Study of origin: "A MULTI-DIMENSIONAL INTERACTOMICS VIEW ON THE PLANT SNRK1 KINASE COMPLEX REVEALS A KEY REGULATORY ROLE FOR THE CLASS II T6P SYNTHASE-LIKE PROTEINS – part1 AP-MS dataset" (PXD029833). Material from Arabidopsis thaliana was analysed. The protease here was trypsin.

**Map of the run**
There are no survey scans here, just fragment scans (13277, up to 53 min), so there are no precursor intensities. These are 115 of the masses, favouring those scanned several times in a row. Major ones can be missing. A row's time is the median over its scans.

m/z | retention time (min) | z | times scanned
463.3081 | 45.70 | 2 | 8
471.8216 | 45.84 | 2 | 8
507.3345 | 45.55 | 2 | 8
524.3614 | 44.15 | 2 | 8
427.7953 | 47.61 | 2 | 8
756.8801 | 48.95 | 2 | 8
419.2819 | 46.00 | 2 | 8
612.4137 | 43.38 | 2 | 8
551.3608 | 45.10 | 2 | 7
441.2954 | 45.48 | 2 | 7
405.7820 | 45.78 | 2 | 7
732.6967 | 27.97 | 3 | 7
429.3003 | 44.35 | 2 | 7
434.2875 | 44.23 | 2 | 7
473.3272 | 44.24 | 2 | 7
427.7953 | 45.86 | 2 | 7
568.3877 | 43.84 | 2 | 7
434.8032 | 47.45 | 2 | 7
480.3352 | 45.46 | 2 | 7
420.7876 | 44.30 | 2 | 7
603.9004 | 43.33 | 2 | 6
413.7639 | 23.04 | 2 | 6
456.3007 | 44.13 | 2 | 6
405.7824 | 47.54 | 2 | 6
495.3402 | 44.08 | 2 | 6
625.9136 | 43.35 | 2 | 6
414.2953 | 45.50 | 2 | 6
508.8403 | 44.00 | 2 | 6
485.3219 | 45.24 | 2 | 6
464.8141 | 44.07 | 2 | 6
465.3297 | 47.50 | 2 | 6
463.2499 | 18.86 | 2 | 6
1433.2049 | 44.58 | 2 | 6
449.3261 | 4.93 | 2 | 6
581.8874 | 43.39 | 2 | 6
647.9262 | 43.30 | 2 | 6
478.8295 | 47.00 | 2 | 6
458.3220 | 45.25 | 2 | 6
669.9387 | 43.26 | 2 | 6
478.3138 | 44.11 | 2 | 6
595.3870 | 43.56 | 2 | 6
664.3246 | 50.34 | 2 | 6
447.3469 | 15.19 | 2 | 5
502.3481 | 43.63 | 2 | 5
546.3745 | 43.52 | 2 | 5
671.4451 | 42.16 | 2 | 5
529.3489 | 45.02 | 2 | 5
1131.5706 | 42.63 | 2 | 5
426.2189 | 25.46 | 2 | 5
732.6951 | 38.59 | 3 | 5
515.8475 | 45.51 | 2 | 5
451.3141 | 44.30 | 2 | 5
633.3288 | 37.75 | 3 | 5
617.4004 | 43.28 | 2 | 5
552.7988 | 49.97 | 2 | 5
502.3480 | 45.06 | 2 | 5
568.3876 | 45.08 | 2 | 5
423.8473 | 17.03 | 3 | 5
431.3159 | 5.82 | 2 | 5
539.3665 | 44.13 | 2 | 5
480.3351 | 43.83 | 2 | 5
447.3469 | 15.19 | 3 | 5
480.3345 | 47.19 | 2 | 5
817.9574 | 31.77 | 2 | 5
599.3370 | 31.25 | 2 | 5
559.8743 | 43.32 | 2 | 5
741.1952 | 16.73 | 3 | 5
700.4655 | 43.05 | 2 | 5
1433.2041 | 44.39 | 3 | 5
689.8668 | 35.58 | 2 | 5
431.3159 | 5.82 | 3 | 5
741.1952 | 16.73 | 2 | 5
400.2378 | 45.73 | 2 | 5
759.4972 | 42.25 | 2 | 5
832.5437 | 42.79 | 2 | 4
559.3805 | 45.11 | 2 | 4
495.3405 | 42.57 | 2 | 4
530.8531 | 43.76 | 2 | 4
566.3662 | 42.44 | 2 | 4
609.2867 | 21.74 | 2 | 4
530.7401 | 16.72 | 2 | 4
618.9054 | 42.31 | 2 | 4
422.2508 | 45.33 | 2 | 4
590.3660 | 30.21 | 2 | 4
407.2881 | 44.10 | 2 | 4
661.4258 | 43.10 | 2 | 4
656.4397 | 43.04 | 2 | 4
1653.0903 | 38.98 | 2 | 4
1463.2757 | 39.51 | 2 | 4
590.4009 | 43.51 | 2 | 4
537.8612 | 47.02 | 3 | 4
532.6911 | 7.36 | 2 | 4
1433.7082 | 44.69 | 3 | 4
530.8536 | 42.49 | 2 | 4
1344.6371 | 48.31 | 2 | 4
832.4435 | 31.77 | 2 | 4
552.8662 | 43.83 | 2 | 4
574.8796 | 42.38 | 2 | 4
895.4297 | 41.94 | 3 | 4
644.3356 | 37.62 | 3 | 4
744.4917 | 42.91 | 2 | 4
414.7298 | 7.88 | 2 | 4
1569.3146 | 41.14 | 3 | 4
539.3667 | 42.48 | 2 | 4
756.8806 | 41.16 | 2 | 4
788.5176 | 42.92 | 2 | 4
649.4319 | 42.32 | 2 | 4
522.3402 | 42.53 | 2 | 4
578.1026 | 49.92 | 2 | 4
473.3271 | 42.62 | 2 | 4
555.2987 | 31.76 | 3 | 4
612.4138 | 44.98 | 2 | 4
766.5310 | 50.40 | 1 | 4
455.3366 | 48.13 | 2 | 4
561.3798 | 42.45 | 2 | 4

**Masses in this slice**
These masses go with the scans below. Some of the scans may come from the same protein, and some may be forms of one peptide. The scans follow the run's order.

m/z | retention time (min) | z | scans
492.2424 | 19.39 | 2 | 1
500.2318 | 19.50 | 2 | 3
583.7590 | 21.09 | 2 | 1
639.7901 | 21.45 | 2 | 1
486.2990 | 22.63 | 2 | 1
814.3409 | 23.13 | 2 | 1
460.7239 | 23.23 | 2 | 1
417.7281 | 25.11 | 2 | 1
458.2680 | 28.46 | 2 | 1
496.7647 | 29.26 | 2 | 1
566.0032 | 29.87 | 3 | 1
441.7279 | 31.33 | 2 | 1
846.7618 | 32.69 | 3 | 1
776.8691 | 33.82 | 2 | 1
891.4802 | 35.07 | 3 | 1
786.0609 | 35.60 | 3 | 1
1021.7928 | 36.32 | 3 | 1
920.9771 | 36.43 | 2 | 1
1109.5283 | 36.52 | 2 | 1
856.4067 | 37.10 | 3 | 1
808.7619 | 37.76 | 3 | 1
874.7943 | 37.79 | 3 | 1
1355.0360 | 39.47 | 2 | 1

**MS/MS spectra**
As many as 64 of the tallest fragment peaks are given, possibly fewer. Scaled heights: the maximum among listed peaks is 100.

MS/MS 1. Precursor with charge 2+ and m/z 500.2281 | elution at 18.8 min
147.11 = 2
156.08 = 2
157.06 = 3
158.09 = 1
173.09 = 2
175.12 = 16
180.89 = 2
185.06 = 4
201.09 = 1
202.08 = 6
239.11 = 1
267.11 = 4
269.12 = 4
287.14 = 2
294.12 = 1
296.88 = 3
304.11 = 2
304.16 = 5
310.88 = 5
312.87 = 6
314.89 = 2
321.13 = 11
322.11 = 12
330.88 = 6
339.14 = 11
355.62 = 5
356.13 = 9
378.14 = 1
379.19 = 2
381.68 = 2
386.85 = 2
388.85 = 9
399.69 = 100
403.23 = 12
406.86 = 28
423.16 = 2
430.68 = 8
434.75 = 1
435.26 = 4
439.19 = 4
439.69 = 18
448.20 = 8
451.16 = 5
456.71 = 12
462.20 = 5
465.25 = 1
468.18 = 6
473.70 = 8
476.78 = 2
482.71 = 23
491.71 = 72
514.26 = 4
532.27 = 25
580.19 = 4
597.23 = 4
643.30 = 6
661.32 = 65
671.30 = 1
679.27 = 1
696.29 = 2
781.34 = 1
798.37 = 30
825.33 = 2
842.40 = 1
Best candidate: SNHEEVER
Match confidence: 99%
Protein: Splicing factor SF3a60 homolog (ATO, Q9FG01)
Annotated peaks:
158.09,y1-NH3
175.12,y1
185.06,b2-NH3
202.08,b2
239.11,int. HE-CO
267.11,int. HE
287.14,y2-NH3
304.16,y2
321.13,b3-H2O
322.11,b3-NH3
339.14,b3
399.69,y6^2
403.23,y3
448.20,y7-NH3^2
451.16,b4-NH3
456.71,y7^2
468.18,b4
491.71,prec-NH3^2
514.26,y4-H2O
532.27,y4
597.23,b5
643.30,y5-H2O
661.32,y5
679.27,b6-NH3
696.29,b6
798.37,y6

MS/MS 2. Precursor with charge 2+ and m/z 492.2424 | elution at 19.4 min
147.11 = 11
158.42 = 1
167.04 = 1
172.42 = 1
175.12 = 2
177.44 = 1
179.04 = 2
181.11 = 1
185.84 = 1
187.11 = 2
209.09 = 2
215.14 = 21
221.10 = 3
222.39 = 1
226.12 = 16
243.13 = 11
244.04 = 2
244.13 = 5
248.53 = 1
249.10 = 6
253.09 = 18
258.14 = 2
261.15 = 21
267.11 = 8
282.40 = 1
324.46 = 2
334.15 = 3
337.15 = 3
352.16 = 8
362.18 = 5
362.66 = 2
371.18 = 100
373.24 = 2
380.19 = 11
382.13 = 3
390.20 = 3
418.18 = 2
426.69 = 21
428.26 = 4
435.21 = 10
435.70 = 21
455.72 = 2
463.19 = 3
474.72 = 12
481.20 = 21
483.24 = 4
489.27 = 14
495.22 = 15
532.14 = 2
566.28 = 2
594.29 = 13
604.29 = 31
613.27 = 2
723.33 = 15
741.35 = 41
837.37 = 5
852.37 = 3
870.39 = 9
Best candidate: LEHDVENK
Match confidence: 99%
Protein: Protein STABILIZED1 (STA1, Q9ZT71)
Annotated peaks:
147.11,y1
215.14,a2
243.13,b2
244.13,y2-NH3
249.10,int. EH-H2O
253.09,int. HD
261.15,y2
267.11,int. EH
352.16,int. HDV
371.18,y6^2
380.19,b3
382.13,int. EHD
390.20,y3
426.69,y7-H2O^2
435.70,y7^2
481.20,int. EHDV
483.24,prec-H2O^2
489.27,y4
495.22,b4
594.29,b5
604.29,y5
723.33,b6
741.35,y6
837.37,b7
852.37,y7-H2O
870.39,y7

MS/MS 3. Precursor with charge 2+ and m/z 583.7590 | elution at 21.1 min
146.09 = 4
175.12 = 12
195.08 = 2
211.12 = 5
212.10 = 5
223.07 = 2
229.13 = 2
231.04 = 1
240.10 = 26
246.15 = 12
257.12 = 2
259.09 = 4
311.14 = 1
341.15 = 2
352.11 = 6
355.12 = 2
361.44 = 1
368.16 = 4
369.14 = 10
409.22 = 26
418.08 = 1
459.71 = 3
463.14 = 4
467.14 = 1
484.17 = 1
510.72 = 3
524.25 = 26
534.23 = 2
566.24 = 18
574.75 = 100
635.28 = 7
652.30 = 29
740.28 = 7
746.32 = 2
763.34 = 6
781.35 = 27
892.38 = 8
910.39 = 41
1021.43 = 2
Best candidate: QQEEQDYAR
Match confidence: 99%
Protein: Ethylene-responsive transcription factor ERF114 (ERF114, Q9FH54)
Annotated peaks:
175.12,y1
229.13,a2
240.10,b2-NH3
246.15,y2
257.12,b2
259.09,int. EE
368.16,b3-H2O
369.14,b3-NH3
409.22,y3
510.72,y8-H2O^2
524.25,y4
574.75,prec-H2O^2
635.28,y5-NH3
652.30,y5
740.28,b6-H2O
763.34,y6-H2O
781.35,y6
892.38,y7-H2O
910.39,y7

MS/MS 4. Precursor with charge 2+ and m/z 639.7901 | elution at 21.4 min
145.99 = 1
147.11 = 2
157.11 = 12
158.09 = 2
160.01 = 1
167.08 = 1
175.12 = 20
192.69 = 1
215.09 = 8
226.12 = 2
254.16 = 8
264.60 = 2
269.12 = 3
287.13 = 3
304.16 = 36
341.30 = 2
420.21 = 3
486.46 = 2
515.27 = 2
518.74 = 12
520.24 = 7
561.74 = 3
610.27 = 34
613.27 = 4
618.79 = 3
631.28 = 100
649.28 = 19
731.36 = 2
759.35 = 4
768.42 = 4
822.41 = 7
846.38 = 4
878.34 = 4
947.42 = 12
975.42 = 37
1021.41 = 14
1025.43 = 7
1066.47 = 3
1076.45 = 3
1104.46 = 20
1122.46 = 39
Best candidate: RPFGGDESEER
Match confidence: 99%
Protein: Ethylene-responsive transcription factor ERF114 (ERF114, Q9FH54)
Annotated peaks:
157.11,y1-H2O
158.09,y1-NH3
175.12,y1
254.16,b2
287.13,y2-NH3
304.16,y2
515.27,b5
520.24,y4
561.74,y10^2
613.27,b6-NH3
631.28,prec-NH3^2
649.28,y5
759.35,b7
846.38,b8
878.34,y8
947.42,a9
975.42,b9
1025.43,y9
1104.46,b10
1122.46,y10

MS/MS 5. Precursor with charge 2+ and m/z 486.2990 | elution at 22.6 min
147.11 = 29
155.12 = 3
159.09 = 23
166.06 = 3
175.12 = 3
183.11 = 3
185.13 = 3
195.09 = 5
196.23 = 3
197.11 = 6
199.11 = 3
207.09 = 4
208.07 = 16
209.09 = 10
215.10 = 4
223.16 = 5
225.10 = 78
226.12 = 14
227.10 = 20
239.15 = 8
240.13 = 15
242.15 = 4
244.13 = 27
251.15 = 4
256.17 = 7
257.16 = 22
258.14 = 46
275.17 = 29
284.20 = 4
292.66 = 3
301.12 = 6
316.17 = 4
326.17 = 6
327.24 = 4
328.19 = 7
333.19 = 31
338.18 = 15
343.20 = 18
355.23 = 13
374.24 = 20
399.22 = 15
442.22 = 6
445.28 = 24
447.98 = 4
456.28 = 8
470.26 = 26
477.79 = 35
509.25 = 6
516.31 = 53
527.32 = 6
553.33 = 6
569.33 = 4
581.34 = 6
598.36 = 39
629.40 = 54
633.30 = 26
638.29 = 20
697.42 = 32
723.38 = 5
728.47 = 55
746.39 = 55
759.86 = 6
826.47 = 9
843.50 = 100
Best candidate: KDVIAAVQK
Match confidence: 99%
Protein: Nucleolin 1 (NUCL1, Q9FVQ1)
Annotated peaks:
147.11,y1
185.13,int. IA
215.10,int. DV
226.12,b2-H2O
227.10,b2-NH3
242.15,int. AAV
244.13,b2
256.17,int. IAA
257.16,y2-H2O
258.14,y2-NH3
275.17,y2
284.20,int. VIA
326.17,b3-NH3
328.19,int. DVI
343.20,b3
355.23,int. VIAA
374.24,y3
399.22,int. DVIA
445.28,y4
456.28,b4
477.79,prec-NH3^2
516.31,y5
527.32,b5
581.34,b6-NH3
598.36,b6
629.40,y6
697.42,b7
728.47,y7
826.47,y8-NH3
843.50,y8

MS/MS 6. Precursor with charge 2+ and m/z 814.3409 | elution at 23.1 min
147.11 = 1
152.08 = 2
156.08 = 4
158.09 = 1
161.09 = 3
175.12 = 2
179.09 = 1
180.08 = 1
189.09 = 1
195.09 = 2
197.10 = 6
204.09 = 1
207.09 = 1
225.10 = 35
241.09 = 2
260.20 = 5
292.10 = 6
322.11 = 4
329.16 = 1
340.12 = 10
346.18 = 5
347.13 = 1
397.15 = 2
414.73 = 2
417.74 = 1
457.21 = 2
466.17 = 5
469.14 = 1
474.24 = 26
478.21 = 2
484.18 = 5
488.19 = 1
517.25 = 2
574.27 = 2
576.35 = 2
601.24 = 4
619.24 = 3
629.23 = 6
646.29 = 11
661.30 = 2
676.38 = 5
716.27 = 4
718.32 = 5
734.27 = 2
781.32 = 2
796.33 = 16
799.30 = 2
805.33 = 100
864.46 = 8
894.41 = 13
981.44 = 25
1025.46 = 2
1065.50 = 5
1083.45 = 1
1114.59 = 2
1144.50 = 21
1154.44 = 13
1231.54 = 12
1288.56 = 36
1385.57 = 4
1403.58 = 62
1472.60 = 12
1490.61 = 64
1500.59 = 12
Best candidate: unassigned

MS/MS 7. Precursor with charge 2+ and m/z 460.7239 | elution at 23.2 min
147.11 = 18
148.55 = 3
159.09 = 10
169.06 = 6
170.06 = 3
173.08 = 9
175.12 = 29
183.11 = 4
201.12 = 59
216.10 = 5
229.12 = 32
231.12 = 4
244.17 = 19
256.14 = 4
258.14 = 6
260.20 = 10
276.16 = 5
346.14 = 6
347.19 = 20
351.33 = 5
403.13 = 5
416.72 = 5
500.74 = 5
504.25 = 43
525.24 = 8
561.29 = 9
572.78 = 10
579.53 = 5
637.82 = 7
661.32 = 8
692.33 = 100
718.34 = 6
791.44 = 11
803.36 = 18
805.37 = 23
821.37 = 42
Best candidate: VEMVDAEK
Match confidence: 99%
Protein: Nucleolin 1 (NUCL1, Q9FVQ1)
Annotated peaks:
147.11,y1
201.12,a2
229.12,b2
231.12,int. MV
258.14,y2-H2O
276.16,y2
346.14,int. MVD
347.19,y3
692.33,y6
803.36,y7-H2O
821.37,y7

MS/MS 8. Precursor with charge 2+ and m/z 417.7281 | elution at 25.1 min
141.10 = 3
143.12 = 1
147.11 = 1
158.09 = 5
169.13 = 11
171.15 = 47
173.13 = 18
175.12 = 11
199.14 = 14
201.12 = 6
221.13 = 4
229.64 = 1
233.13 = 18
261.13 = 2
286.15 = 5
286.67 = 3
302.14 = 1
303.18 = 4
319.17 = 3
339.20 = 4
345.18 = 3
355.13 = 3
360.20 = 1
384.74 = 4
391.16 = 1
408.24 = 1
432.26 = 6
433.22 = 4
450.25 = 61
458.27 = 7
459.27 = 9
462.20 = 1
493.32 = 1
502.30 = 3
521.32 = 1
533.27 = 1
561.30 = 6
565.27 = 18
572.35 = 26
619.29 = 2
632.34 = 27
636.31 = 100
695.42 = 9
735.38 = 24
Best candidate: VVADFGAR
Match confidence: 99%
Protein: Pentatricopeptide repeat-containing protein At1g10270 (GRP23, Q9SY69)
Annotated peaks:
158.09,y1-NH3
171.15,a2
175.12,y1
199.14,b2
286.15,y3-NH3
303.18,y3
391.16,int. ADFG
433.22,y4-NH3
450.25,y4
565.27,y5
636.31,y6
735.38,y7

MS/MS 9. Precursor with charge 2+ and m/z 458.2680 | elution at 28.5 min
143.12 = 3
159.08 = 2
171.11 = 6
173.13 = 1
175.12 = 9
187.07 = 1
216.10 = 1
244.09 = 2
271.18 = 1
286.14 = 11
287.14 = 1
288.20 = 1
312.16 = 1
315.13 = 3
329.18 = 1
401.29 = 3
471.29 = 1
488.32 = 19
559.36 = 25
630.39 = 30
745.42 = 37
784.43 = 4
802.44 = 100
Best candidate: IGDAASLLR
Match confidence: 99%
Protein: Pentatricopeptide repeat-containing protein At1g10270 (GRP23, Q9SY69)
Annotated peaks:
143.12,a2
171.11,b2
175.12,y1
187.07,int. DA
244.09,int. GDA
271.18,y2-NH3
286.14,b3
288.20,y2
315.13,int. GDAA
401.29,y3
471.29,y4-NH3
488.32,y4
559.36,y5
630.39,y6
745.42,y7
784.43,y8-H2O
802.44,y8

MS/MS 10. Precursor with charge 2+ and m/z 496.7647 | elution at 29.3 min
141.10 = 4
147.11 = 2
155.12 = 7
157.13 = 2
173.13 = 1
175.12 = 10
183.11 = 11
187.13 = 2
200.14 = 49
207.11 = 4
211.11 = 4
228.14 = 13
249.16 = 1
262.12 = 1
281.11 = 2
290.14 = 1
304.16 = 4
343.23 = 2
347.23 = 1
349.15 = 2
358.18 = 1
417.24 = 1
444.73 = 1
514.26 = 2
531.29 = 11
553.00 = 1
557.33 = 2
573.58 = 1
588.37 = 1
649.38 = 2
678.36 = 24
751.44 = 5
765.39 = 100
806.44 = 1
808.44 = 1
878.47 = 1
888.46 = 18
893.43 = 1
Best candidate: NLSFNIER
Match confidence: 99%
Protein: Nucleolin 1 (NUCL1, Q9FVQ1)
Annotated peaks:
175.12,y1
200.14,a2
211.11,b2-NH3
228.14,b2
262.12,int. FN
304.16,y2
349.15,int. SFN
417.24,y3
514.26,y4-NH3
531.29,y4
678.36,y5
765.39,y6
878.47,y7

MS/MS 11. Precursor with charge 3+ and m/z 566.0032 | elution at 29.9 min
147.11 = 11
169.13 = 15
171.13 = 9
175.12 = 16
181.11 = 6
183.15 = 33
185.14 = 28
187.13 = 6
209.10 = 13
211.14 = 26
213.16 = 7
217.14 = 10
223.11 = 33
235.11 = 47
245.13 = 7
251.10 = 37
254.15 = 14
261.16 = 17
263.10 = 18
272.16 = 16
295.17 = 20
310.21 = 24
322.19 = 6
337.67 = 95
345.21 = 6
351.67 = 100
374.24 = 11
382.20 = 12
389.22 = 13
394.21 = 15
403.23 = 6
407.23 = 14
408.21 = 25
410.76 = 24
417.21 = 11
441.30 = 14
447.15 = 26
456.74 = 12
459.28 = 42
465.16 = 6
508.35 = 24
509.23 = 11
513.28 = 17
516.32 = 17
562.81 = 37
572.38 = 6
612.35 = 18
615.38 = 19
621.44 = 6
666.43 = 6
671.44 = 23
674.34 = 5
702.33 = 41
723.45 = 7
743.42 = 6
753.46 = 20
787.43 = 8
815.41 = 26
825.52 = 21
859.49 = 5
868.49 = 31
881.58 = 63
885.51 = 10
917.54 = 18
Best candidate: HAIQDHLPIVVVINK
Match confidence: 99%
Protein: 110 kDa U5 small nuclear ribonucleoprotein component CLO (CLO, Q9LNC5) (or a close relative)
Annotated peaks:
147.11,y1
181.11,a2
209.10,b2
261.16,y2
310.21,int. PIV
322.19,b3
351.67,b6^2
374.24,y3
408.21,b7^2
441.30,y8^2
456.74,b8^2
508.35,int. PIVVV
513.28,b9^2
562.81,b10^2
572.38,y5
612.35,b11^2
671.44,y6
674.34,a6
702.33,b6
815.41,b7
881.58,y8

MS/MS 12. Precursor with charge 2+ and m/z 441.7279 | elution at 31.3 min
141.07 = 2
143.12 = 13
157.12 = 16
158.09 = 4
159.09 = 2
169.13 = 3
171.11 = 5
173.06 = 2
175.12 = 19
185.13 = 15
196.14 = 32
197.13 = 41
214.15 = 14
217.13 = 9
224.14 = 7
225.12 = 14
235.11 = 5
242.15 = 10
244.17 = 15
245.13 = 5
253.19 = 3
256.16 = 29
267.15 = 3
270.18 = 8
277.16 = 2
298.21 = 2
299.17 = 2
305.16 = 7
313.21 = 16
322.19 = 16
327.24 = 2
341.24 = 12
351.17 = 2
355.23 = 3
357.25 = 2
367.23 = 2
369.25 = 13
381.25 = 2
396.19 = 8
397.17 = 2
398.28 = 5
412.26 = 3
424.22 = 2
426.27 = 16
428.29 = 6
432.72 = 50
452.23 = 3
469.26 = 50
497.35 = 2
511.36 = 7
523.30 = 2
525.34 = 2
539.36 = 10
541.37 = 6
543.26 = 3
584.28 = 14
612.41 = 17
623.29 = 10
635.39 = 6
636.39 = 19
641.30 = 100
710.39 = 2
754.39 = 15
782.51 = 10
Best candidate: QLGDFFR
Match confidence: 99%
Protein: 110 kDa U5 small nuclear ribonucleoprotein component CLO (CLO, Q9LNC5) (or a close relative)
Annotated peaks:
143.12,int. LG-CO
158.09,y1-NH3
171.11,int. LG
173.06,int. GD
175.12,y1
214.15,a2
224.14,b2-H2O
225.12,b2-NH3
242.15,b2
299.17,b3
305.16,y2-NH3
322.19,y2
396.19,b4-H2O
397.17,b4-NH3
432.72,prec-H2O^2
452.23,y3-NH3
469.26,y3
543.26,b5-H2O
584.28,y4
623.29,y5-H2O
641.30,y5
754.39,y6
Likely co-fragmented peptide: VGLALALKP (2+), giving y2 244.17, b3 270.18, y3 357.25, y4 428.29, b6 525.34, y5 541.37, y6 612.41, y8 782.51

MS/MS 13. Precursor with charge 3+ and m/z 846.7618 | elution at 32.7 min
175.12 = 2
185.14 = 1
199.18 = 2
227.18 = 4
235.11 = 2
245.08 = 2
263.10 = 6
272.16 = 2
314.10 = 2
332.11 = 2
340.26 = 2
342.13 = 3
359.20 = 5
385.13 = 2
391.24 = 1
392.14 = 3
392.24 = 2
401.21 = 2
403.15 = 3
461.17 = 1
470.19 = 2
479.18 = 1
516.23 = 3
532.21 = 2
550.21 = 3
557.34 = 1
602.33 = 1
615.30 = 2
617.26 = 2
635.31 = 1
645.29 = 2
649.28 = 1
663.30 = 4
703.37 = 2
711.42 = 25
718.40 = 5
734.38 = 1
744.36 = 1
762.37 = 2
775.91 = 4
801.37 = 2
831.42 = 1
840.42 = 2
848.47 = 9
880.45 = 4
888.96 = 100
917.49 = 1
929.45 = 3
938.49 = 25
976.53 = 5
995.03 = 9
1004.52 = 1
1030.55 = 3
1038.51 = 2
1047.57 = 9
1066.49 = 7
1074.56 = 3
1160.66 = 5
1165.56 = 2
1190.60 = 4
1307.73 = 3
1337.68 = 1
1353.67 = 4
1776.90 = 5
Best candidate: FDESALVPEDQFLAQHPGPATIR
Match confidence: 99%
Protein: Probable splicing factor 3A subunit 1 (At1g14650, Q8RXF1)
Annotated peaks:
175.12,y1
235.11,a2
245.08,int. DE
263.10,b2
272.16,int. SAL
314.10,int. DES-H2O
332.11,int. DES
342.13,int. PED
392.14,b3
461.17,b4-H2O
470.19,int. PEDQ
479.18,b4
532.21,b5-H2O
550.21,b5
557.34,y5
617.26,int. PEDQF
635.31,a6
645.29,b6-H2O
663.30,b6
711.42,y7
718.40,y13^2
734.38,a7
744.36,b7-H2O
762.37,b7
775.91,y14^2
831.42,y15-H2O^2
840.42,y15^2
848.47,y8
880.45,y16-NH3^2
888.96,y16^2
938.49,y17^2
976.53,y9
995.03,y18^2
1030.55,y19^2
1047.57,y10
1160.66,y11
1307.73,y12
1776.90,y16

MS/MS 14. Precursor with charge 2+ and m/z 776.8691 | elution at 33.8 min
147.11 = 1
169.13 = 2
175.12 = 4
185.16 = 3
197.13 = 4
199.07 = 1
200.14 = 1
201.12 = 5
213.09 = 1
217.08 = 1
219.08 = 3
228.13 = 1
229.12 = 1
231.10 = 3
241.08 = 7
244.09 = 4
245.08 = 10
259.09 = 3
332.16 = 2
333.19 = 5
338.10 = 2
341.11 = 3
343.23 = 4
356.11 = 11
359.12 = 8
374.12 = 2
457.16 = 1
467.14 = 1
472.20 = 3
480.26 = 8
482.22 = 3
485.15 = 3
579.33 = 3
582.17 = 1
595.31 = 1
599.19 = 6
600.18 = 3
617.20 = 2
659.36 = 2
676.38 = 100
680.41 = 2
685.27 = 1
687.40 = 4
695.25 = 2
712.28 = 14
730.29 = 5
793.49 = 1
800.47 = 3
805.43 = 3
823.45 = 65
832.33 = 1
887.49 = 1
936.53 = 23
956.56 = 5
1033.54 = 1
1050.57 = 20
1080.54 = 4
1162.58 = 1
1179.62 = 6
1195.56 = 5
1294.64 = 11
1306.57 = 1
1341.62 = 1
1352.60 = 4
Best candidate: EEDENLFPVFSAR
Match confidence: 99%
Protein: Ethylene-responsive transcription factor ERF114 (ERF114, Q9FH54)
Annotated peaks:
169.13,int. PV-CO
175.12,y1
197.13,int. PV
200.14,int. NL-CO
217.08,int. ED-CO
228.13,int. NL
231.10,a2
241.08,b2-H2O
244.09,int. EN
245.08,int. ED
259.09,b2
333.19,y3
341.11,int. DEN-H2O
356.11,b3-H2O
359.12,int. DEN
374.12,b3
472.20,int. DENL
480.26,y4
485.15,b4-H2O
579.33,y5
599.19,b5-H2O
600.18,b5-NH3
617.20,b5
659.36,y6-NH3
676.38,y6
712.28,b6-H2O
730.29,b6
805.43,y7-H2O
823.45,y7
936.53,y8
1033.54,y9-NH3
1050.57,y9
1162.58,y10-NH3
1179.62,y10
1294.64,y11

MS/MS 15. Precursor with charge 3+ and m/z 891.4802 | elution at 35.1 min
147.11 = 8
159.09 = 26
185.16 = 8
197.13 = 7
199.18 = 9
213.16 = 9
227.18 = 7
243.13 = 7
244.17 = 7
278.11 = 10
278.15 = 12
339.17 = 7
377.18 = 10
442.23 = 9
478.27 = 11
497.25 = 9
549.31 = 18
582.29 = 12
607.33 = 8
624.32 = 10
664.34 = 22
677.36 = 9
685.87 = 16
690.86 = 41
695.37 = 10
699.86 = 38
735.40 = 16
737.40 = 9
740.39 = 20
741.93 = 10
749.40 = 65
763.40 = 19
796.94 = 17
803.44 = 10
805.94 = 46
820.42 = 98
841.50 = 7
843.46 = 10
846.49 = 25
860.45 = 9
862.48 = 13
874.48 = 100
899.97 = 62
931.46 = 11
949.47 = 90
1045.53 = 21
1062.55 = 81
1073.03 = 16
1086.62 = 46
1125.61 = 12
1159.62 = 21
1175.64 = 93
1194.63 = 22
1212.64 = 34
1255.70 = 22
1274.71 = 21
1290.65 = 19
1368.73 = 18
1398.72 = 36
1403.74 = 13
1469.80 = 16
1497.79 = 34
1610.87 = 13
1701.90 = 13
Best candidate: YRIPVSSAPPGSWVLIEGVDASIMK
Match confidence: 99%
Protein: 110 kDa U5 small nuclear ribonucleoprotein component CLO (CLO, Q9LNC5) (or a close relative)
Annotated peaks:
147.11,y1
159.09,W immonium
185.16,int. VL-CO
197.13,int. PV
199.18,int. LI-CO
213.16,int. VL
227.18,int. LI
243.13,int. IE
278.15,y2
339.17,int. PPGS
442.23,int. PVSSA
478.27,y4
549.31,y5
624.32,int. PPGSWV
664.34,y6
690.86,b13-H2O^2
699.86,b13^2
740.39,b14-H2O^2
749.40,b14^2
763.40,y7
796.94,b15-H2O^2
803.44,b7
805.94,b15^2
820.42,y8
846.49,a8
862.48,b16^2
874.48,b8
899.97,y17^2
931.46,y9-H2O
949.47,y9
1045.53,y10-NH3
1062.55,y10
1125.61,b11
1175.64,y11
1194.63,b12-H2O
1212.64,b12
1274.71,y12
1398.72,b13
1469.80,a14
1497.79,b14
1610.87,b15
1701.90,y16

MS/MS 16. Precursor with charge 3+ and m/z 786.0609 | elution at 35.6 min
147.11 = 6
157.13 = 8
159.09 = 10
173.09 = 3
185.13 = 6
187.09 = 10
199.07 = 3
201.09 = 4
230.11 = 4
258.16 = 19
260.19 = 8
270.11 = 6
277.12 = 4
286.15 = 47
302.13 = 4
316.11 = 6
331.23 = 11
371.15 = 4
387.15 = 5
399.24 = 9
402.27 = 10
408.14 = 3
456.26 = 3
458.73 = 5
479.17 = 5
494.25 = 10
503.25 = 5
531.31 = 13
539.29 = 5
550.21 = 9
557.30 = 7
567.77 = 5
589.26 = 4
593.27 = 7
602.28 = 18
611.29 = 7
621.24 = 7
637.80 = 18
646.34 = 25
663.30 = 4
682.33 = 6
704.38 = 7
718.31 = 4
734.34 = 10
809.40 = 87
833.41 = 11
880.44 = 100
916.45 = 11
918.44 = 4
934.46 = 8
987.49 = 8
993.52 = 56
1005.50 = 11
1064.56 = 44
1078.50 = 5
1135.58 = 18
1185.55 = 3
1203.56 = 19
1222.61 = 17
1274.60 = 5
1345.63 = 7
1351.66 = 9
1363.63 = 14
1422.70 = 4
Best candidate: VWLGTFETAESAALAYDEAALK
Match confidence: 99%
Protein: Ethylene-responsive transcription factor ERF114 (ERF114, Q9FH54)
Annotated peaks:
147.11,y1
157.13,int. AL-CO
173.09,int. TA
185.13,int. AL
201.09,int. AE
230.11,int. SAA
258.16,a2
260.19,y2
277.12,int. FE
286.15,b2
302.13,int. ETA
316.11,int. DEA
331.23,y3
387.15,int. DEAA
399.24,b3
402.27,y4
408.14,int. YDE
456.26,b4
479.17,int. AYDE
531.31,y5
539.29,b5-H2O
557.30,b5
646.34,y6
704.38,b6
809.40,y7
833.41,b7
880.44,y8
916.45,b8-H2O
934.46,b8
987.49,b9-H2O
993.52,y9
1005.50,b9
1064.56,y10
1135.58,y11
1203.56,b11-H2O
1222.61,y12
1274.60,b12-H2O
1345.63,b13-H2O
1351.66,y13
1363.63,b13
1422.70,y14

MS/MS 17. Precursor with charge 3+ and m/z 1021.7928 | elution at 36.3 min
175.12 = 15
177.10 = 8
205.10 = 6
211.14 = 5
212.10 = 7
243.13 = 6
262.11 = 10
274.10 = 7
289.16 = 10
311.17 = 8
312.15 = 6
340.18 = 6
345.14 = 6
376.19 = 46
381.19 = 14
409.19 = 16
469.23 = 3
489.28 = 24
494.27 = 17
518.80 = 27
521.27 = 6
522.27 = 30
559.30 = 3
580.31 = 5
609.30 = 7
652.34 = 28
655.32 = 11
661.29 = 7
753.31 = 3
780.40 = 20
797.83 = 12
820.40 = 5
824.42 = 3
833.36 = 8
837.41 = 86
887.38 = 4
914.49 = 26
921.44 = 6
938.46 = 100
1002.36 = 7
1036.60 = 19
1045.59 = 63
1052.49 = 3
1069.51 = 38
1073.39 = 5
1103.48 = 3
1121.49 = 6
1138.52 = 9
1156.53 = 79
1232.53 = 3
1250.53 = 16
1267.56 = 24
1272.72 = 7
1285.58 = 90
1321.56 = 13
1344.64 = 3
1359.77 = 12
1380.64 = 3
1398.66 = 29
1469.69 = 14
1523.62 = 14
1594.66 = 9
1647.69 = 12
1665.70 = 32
Best candidate: GFGFISYDSFEASDAAIESMTGQYLSNR
Match confidence: 99%
Protein: Splicing factor 3B subunit 4 (Q8LAF1)
Annotated peaks:
175.12,y1
177.10,a2
205.10,b2
243.13,int. IE
262.11,b3
274.10,int. ASD
289.16,y2
345.14,int. ASDA
376.19,y3
381.19,a4
409.19,b4
489.28,y4
494.27,a5
522.27,b5
609.30,b6
652.34,y5
780.40,y6
820.40,y7-NH3
837.41,y7
887.38,b8
921.44,y8-NH3
938.46,y8
1052.49,y9-NH3
1069.51,y9
1103.48,b10-H2O
1121.49,b10
1138.52,y10-H2O
1156.53,y10
1232.53,b11-H2O
1250.53,b11
1267.56,y11-H2O
1285.58,y11
1321.56,b12
1380.64,y12-H2O
1398.66,y12
1469.69,y13
1523.62,b14
1594.66,b15
1647.69,b16-H2O
1665.70,b16

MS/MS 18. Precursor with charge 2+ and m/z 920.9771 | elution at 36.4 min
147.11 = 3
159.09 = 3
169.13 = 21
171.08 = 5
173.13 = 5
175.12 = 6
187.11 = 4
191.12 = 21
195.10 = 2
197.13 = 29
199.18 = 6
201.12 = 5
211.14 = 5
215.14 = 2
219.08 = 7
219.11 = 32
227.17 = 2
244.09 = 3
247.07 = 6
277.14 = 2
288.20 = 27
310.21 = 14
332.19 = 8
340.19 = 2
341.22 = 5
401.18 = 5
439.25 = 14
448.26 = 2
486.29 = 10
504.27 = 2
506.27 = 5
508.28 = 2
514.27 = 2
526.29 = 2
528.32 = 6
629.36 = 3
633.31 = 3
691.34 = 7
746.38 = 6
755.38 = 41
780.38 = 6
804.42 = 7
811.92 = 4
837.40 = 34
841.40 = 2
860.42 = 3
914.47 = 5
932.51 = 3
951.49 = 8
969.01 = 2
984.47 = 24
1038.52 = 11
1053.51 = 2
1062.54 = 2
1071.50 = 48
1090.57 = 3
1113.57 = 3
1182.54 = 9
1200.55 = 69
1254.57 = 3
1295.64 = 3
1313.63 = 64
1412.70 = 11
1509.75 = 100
Best candidate: AFLPVIESFGFETDLR
Match confidence: 99%
Protein: 110 kDa U5 small nuclear ribonucleoprotein component CLO (CLO, Q9LNC5) (or a close relative)
Annotated peaks:
169.13,int. PV-CO
175.12,y1
191.12,a2
197.13,int. PV
211.14,int. LP
219.11,b2
288.20,y2
310.21,int. LPV
332.19,b3
439.25,int. PVIE
504.27,y4
528.32,b5
633.31,y5
755.38,y13^2
780.38,y6
811.92,y14^2
837.40,y7
984.47,y8
1071.50,y9
1182.54,y10-H2O
1200.55,y10
1313.63,y11
1412.70,y12
1509.75,y13

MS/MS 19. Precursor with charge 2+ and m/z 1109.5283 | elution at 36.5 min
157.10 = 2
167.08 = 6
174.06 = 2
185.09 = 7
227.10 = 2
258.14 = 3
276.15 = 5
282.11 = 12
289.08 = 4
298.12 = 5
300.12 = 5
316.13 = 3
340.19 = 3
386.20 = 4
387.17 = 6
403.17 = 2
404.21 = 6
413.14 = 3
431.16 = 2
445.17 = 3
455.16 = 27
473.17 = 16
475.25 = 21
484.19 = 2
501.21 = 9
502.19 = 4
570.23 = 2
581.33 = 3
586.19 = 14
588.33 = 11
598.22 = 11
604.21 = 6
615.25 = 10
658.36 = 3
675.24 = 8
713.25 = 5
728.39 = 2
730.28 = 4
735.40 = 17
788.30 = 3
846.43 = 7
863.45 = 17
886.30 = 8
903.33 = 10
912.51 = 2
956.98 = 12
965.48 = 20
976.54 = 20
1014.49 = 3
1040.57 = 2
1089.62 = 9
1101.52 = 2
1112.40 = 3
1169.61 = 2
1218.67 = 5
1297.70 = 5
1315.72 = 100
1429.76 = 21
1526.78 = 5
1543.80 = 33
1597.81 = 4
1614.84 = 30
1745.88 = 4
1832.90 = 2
Best candidate: (+42.01)-MDPSMANNPELLQFLAQEK
Match confidence: 99%
Protein: Mitochondrial import inner membrane translocase subunit TIM8 (TIM8, Q9XGY4)
Annotated peaks:
157.10,int. PS-CO
167.08,int. PS-H2O
174.06,b1
185.09,int. PS
227.10,int. PE
258.14,y2-H2O
276.15,y2
282.11,int. DPS-H2O
289.08,b2
298.12,int. PSM-H2O
300.12,int. DPS
316.13,int. PSM
340.19,int. PEL
386.20,y3-H2O
404.21,y3
445.17,a4
455.16,b4-H2O
473.17,b4
475.25,y4
501.21,int. PSMAN
581.33,int. PELLQ
586.19,b5-H2O
588.33,y5
604.21,b5
615.25,int. PSMANN
658.36,y11^2
675.24,b6
728.39,int. PELLQF
735.40,y6
846.43,y7-NH3
863.45,y7
886.30,b8-NH3
903.33,b8
956.98,y17-NH3^2
965.48,y17^2
976.54,y8
1014.49,y18-NH3^2
1089.62,y9
1112.40,b10-NH3
1218.67,y10
1297.70,y11-H2O
1315.72,y11
1429.76,y12
1526.78,y13-NH3
1543.80,y13
1597.81,y14-NH3
1614.84,y14
1745.88,y15
1832.90,y16

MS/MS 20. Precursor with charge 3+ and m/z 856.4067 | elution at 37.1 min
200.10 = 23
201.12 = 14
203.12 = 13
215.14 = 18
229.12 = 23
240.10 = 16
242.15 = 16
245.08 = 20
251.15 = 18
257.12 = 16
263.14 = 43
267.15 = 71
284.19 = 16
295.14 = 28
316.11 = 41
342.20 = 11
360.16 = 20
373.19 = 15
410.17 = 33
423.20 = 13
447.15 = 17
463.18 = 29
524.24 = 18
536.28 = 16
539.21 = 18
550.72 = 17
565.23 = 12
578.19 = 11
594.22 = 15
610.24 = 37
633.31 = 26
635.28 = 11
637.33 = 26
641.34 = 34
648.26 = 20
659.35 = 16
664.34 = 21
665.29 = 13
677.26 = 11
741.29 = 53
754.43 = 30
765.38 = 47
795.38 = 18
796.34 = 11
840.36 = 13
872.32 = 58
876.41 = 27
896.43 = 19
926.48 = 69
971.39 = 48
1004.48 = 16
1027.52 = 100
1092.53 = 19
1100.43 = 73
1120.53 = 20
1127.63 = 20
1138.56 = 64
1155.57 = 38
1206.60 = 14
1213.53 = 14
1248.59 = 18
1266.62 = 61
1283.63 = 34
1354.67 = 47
Best candidate: FFDEAMMVELAQQTGDLHLQMI
Match confidence: 99%
Protein: 110 kDa U5 small nuclear ribonucleoprotein component CLO (CLO, Q9LNC5) (or a close relative)
Annotated peaks:
200.10,int. AQ
201.12,int. VE-CO
229.12,int. VE
242.15,int. LQ
245.08,int. DE
251.15,int. LH
257.12,int. QQ
263.14,y2
267.15,a2
295.14,b2
316.11,int. DEA
342.20,int. VEL
373.19,y3-H2O
410.17,b3
423.20,int. GDLH
447.15,int. DEAM
463.18,int. FDEA
539.21,b4
610.24,b5
633.31,y11-H2O^2
641.34,y5
741.29,b6
754.43,y6
872.32,b7
926.48,y8
971.39,b8
1027.52,y9
1100.43,b9
1138.56,y10-NH3
1155.57,y10
1213.53,b10
1266.62,y11-NH3
1283.63,y11
1354.67,y12

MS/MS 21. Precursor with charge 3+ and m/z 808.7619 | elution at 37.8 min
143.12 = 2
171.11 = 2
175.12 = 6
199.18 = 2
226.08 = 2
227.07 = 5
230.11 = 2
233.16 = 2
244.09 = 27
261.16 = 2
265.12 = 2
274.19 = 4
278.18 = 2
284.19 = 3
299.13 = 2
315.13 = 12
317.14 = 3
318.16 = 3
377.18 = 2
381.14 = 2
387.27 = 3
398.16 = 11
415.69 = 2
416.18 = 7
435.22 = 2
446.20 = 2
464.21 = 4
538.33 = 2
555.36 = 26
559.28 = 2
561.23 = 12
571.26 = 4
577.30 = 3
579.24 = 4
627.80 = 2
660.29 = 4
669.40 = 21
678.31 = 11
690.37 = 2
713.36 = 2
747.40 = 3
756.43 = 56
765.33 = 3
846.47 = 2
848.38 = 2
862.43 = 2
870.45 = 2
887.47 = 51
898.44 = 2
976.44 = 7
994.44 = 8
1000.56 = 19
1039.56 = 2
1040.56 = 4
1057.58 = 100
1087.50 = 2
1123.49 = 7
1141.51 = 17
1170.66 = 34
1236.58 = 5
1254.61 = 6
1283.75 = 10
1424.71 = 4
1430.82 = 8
Best candidate: DQATYVSTQFLIGLMSNPALVR
Match confidence: 99%
Protein: 110 kDa U5 small nuclear ribonucleoprotein component CLO (CLO, Q9LNC5)
Annotated peaks:
143.12,int. IG-CO
171.11,int. IG
175.12,y1
226.08,b2-H2O
227.07,b2-NH3
230.11,int. TQ
233.16,int. FL-CO
244.09,b2
261.16,int. FL
265.12,int. TY
274.19,y2
278.18,y5^2
284.19,int. LIG
299.13,int. SNP
315.13,b3
317.14,int. STQ
377.18,int. TQF
387.27,y3
398.16,b4-H2O
416.18,b4
435.22,int. ATYV
446.20,int. LMSN
464.21,int. QATY
538.33,y5-NH3
555.36,y5
561.23,b5-H2O
579.24,b5
660.29,b6-H2O
669.40,y6
678.31,b6
756.43,y7
848.38,b8-H2O
870.45,y8-NH3
887.47,y8
976.44,b9-H2O
994.44,b9
1000.56,y9
1039.56,y10-H2O
1040.56,y10-NH3
1057.58,y10
1123.49,b10-H2O
1141.51,b10
1170.66,y11
1236.58,b11-H2O
1254.61,b11
1283.75,y12
1424.71,b13
1430.82,y13

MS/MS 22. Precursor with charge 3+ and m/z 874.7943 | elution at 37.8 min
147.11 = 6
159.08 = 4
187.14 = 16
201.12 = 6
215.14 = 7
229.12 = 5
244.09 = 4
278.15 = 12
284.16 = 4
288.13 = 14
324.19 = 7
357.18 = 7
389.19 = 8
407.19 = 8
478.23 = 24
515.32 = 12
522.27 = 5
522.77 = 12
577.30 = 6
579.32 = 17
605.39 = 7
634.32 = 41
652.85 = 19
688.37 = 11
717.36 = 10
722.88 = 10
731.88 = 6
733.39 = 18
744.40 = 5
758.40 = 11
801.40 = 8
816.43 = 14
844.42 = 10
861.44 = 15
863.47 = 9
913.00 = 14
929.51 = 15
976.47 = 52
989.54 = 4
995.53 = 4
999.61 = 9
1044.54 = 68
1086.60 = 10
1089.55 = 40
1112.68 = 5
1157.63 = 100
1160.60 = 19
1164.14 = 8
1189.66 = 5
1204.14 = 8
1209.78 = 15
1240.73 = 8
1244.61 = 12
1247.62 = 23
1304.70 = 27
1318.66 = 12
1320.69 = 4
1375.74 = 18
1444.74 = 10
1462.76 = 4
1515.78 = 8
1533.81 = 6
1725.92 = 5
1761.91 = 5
Best candidate: (-17.03)-QLVAQGHVLDLFASALDQVGVAEMK
Match confidence: 99%
Protein: Protein transport protein SEC23 F (SEC23F, Q8VXX0)
Annotated peaks:
147.11,y1
159.08,int. AS
201.12,int. LD-CO
229.12,int. LD
244.09,int. DQ
278.15,y2
324.19,b3
357.18,int. LDQ
389.19,y3-H2O
407.19,y3
478.23,y4
522.77,b10^2
577.30,y5
579.32,b11^2
634.32,y6
652.85,b12^2
688.37,b13^2
717.36,b7
722.88,b14-H2O^2
731.88,b14^2
733.39,y7
758.40,b15-H2O^2
816.43,b8
844.42,y8-NH3
861.44,y8
976.47,y9
1044.54,b10
1089.55,y10
1157.63,b11
1160.60,y11
1247.62,y12
1304.70,b12
1318.66,y13
1375.74,b13
1444.74,b14-H2O
1462.76,b14
1515.78,b15-H2O
1533.81,b15
1761.91,b17

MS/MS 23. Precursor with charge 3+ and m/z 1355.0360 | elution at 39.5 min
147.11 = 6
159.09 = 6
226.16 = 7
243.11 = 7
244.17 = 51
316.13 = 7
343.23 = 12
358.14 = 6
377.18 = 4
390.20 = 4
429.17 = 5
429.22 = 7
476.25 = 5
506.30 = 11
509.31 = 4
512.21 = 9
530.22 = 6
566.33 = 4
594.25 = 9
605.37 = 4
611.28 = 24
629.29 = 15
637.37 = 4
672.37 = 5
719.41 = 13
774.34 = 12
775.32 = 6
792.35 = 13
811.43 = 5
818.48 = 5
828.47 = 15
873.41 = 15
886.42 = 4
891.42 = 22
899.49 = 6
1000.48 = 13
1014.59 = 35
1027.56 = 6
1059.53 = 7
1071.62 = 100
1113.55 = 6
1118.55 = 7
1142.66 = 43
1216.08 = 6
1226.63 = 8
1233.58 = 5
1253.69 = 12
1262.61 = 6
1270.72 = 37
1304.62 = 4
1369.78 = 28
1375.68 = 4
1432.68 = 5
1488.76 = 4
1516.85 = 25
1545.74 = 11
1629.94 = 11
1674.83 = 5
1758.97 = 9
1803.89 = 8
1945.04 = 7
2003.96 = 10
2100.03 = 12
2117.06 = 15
Best candidate: NQDATVYVGGLDAQLSEELLWELFVQAGPVVNVYVPK as its M+2 isotope
Match confidence: 99%
Protein: Splicing factor 3B subunit 4 (Q8LAF1)
Annotated peaks:
147.11,y1
159.09,W immonium
226.16,y2-H2O
243.11,b2
244.17,y2
316.13,int. WE
343.23,y3
358.14,b3
377.18,int. NVY
390.20,int. ELF
429.17,b4
476.25,int. VNVY
506.30,y4
509.31,int. PVVNV
512.21,b5-H2O
530.22,b5
605.37,y5
611.28,b6-H2O
629.29,b6
672.37,int. PVVNVY
719.41,y6
774.34,b7-H2O
775.32,b7-NH3
792.35,b7
818.48,y7
873.41,b8-H2O
891.42,b8
1014.59,y9
1071.62,y10
1118.55,b11
1142.66,y11
1233.58,b12
1253.69,y12-NH3
1270.72,y12
1304.62,b13
1369.78,y13
1432.68,b14
1516.85,y14
1545.74,b15
1629.94,y15
1758.97,y16
1945.04,y17
2003.96,b19
2100.03,b20-NH3
2117.06,b20

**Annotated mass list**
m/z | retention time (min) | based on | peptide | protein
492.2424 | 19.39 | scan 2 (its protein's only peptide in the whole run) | LEHDVENK | STA1 (rests on one peptide)
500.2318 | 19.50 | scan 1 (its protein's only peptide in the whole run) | SNHEEVER | ATO (rests on one peptide)
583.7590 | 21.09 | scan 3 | QQEEQDYAR | ERF114
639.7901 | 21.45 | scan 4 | RPFGGDESEER | ERF114
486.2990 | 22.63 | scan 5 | KDVIAAVQK | NUCL1
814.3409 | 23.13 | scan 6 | not assigned | -
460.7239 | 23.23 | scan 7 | VEMVDAEK | NUCL1
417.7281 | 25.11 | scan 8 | VVADFGAR | GRP23
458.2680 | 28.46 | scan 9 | IGDAASLLR | GRP23
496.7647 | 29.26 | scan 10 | NLSFNIER | NUCL1
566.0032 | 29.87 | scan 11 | HAIQDHLPIVVVINK | CLO (or a close relative)
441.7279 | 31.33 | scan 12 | QLGDFFR | CLO (or a close relative)
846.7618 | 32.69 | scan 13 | FDESALVPEDQFLAQHPGPATIR | At1g14650
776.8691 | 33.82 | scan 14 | EEDENLFPVFSAR | ERF114
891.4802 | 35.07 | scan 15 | YRIPVSSAPPGSWVLIEGVDASIMK | CLO (or a close relative)
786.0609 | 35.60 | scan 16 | VWLGTFETAESAALAYDEAALK | ERF114
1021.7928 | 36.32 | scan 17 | GFGFISYDSFEASDAAIESMTGQYLSNR | Splicing factor 3B subunit 4 (Q8LAF1)
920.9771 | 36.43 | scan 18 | AFLPVIESFGFETDLR | CLO (or a close relative)
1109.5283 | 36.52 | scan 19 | (+42.01)-MDPSMANNPELLQFLAQEK | TIM8
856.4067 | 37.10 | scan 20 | FFDEAMMVELAQQTGDLHLQMI | CLO (or a close relative)
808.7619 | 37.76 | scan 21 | DQATYVSTQFLIGLMSNPALVR | CLO
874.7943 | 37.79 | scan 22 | (-17.03)-QLVAQGHVLDLFASALDQVGVAEMK | SEC23F
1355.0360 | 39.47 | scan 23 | NQDATVYVGGLDAQLSEELLWELFVQAGPVVNVYVPK as its M+2 isotope | Splicing factor 3B subunit 4 (Q8LAF1)

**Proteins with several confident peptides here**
- Scans 3, 4, 14 and 16: 4 peptides of Ethylene-responsive transcription factor ERF114 (ERF114, Q9FH54). These scans cover residues 5-28, 114-135 and 225-233 of its 248 residues.
- Scans 5, 7 and 10: 3 peptides of Nucleolin 1 (NUCL1, Q9FVQ1). These scans cover residues 42-50, 272-279 and 303-310 of its 557 residues.
- Scans 8 and 9: 2 peptides of Pentatricopeptide repeat-containing protein At1g10270 (GRP23, Q9SY69). These scans cover residues 268-276 and 504-511 of its 913 residues.
- Scans 11, 12, 15, 18, 20 and 21: 6 peptides of 110 kDa U5 small nuclear ribonucleoprotein component CLO (CLO, Q9LNC5). These scans cover residues 118-139, 256-270, 551-575, 727-733, 887-902 and 966-987 of its 987 residues. 5 of the peptides could also come from a close relative.
- Scans 17 and 23: 2 peptides of Splicing factor 3B subunit 4 (Q8LAF1). These scans cover residues 22-58 and 155-182 of its 363 residues.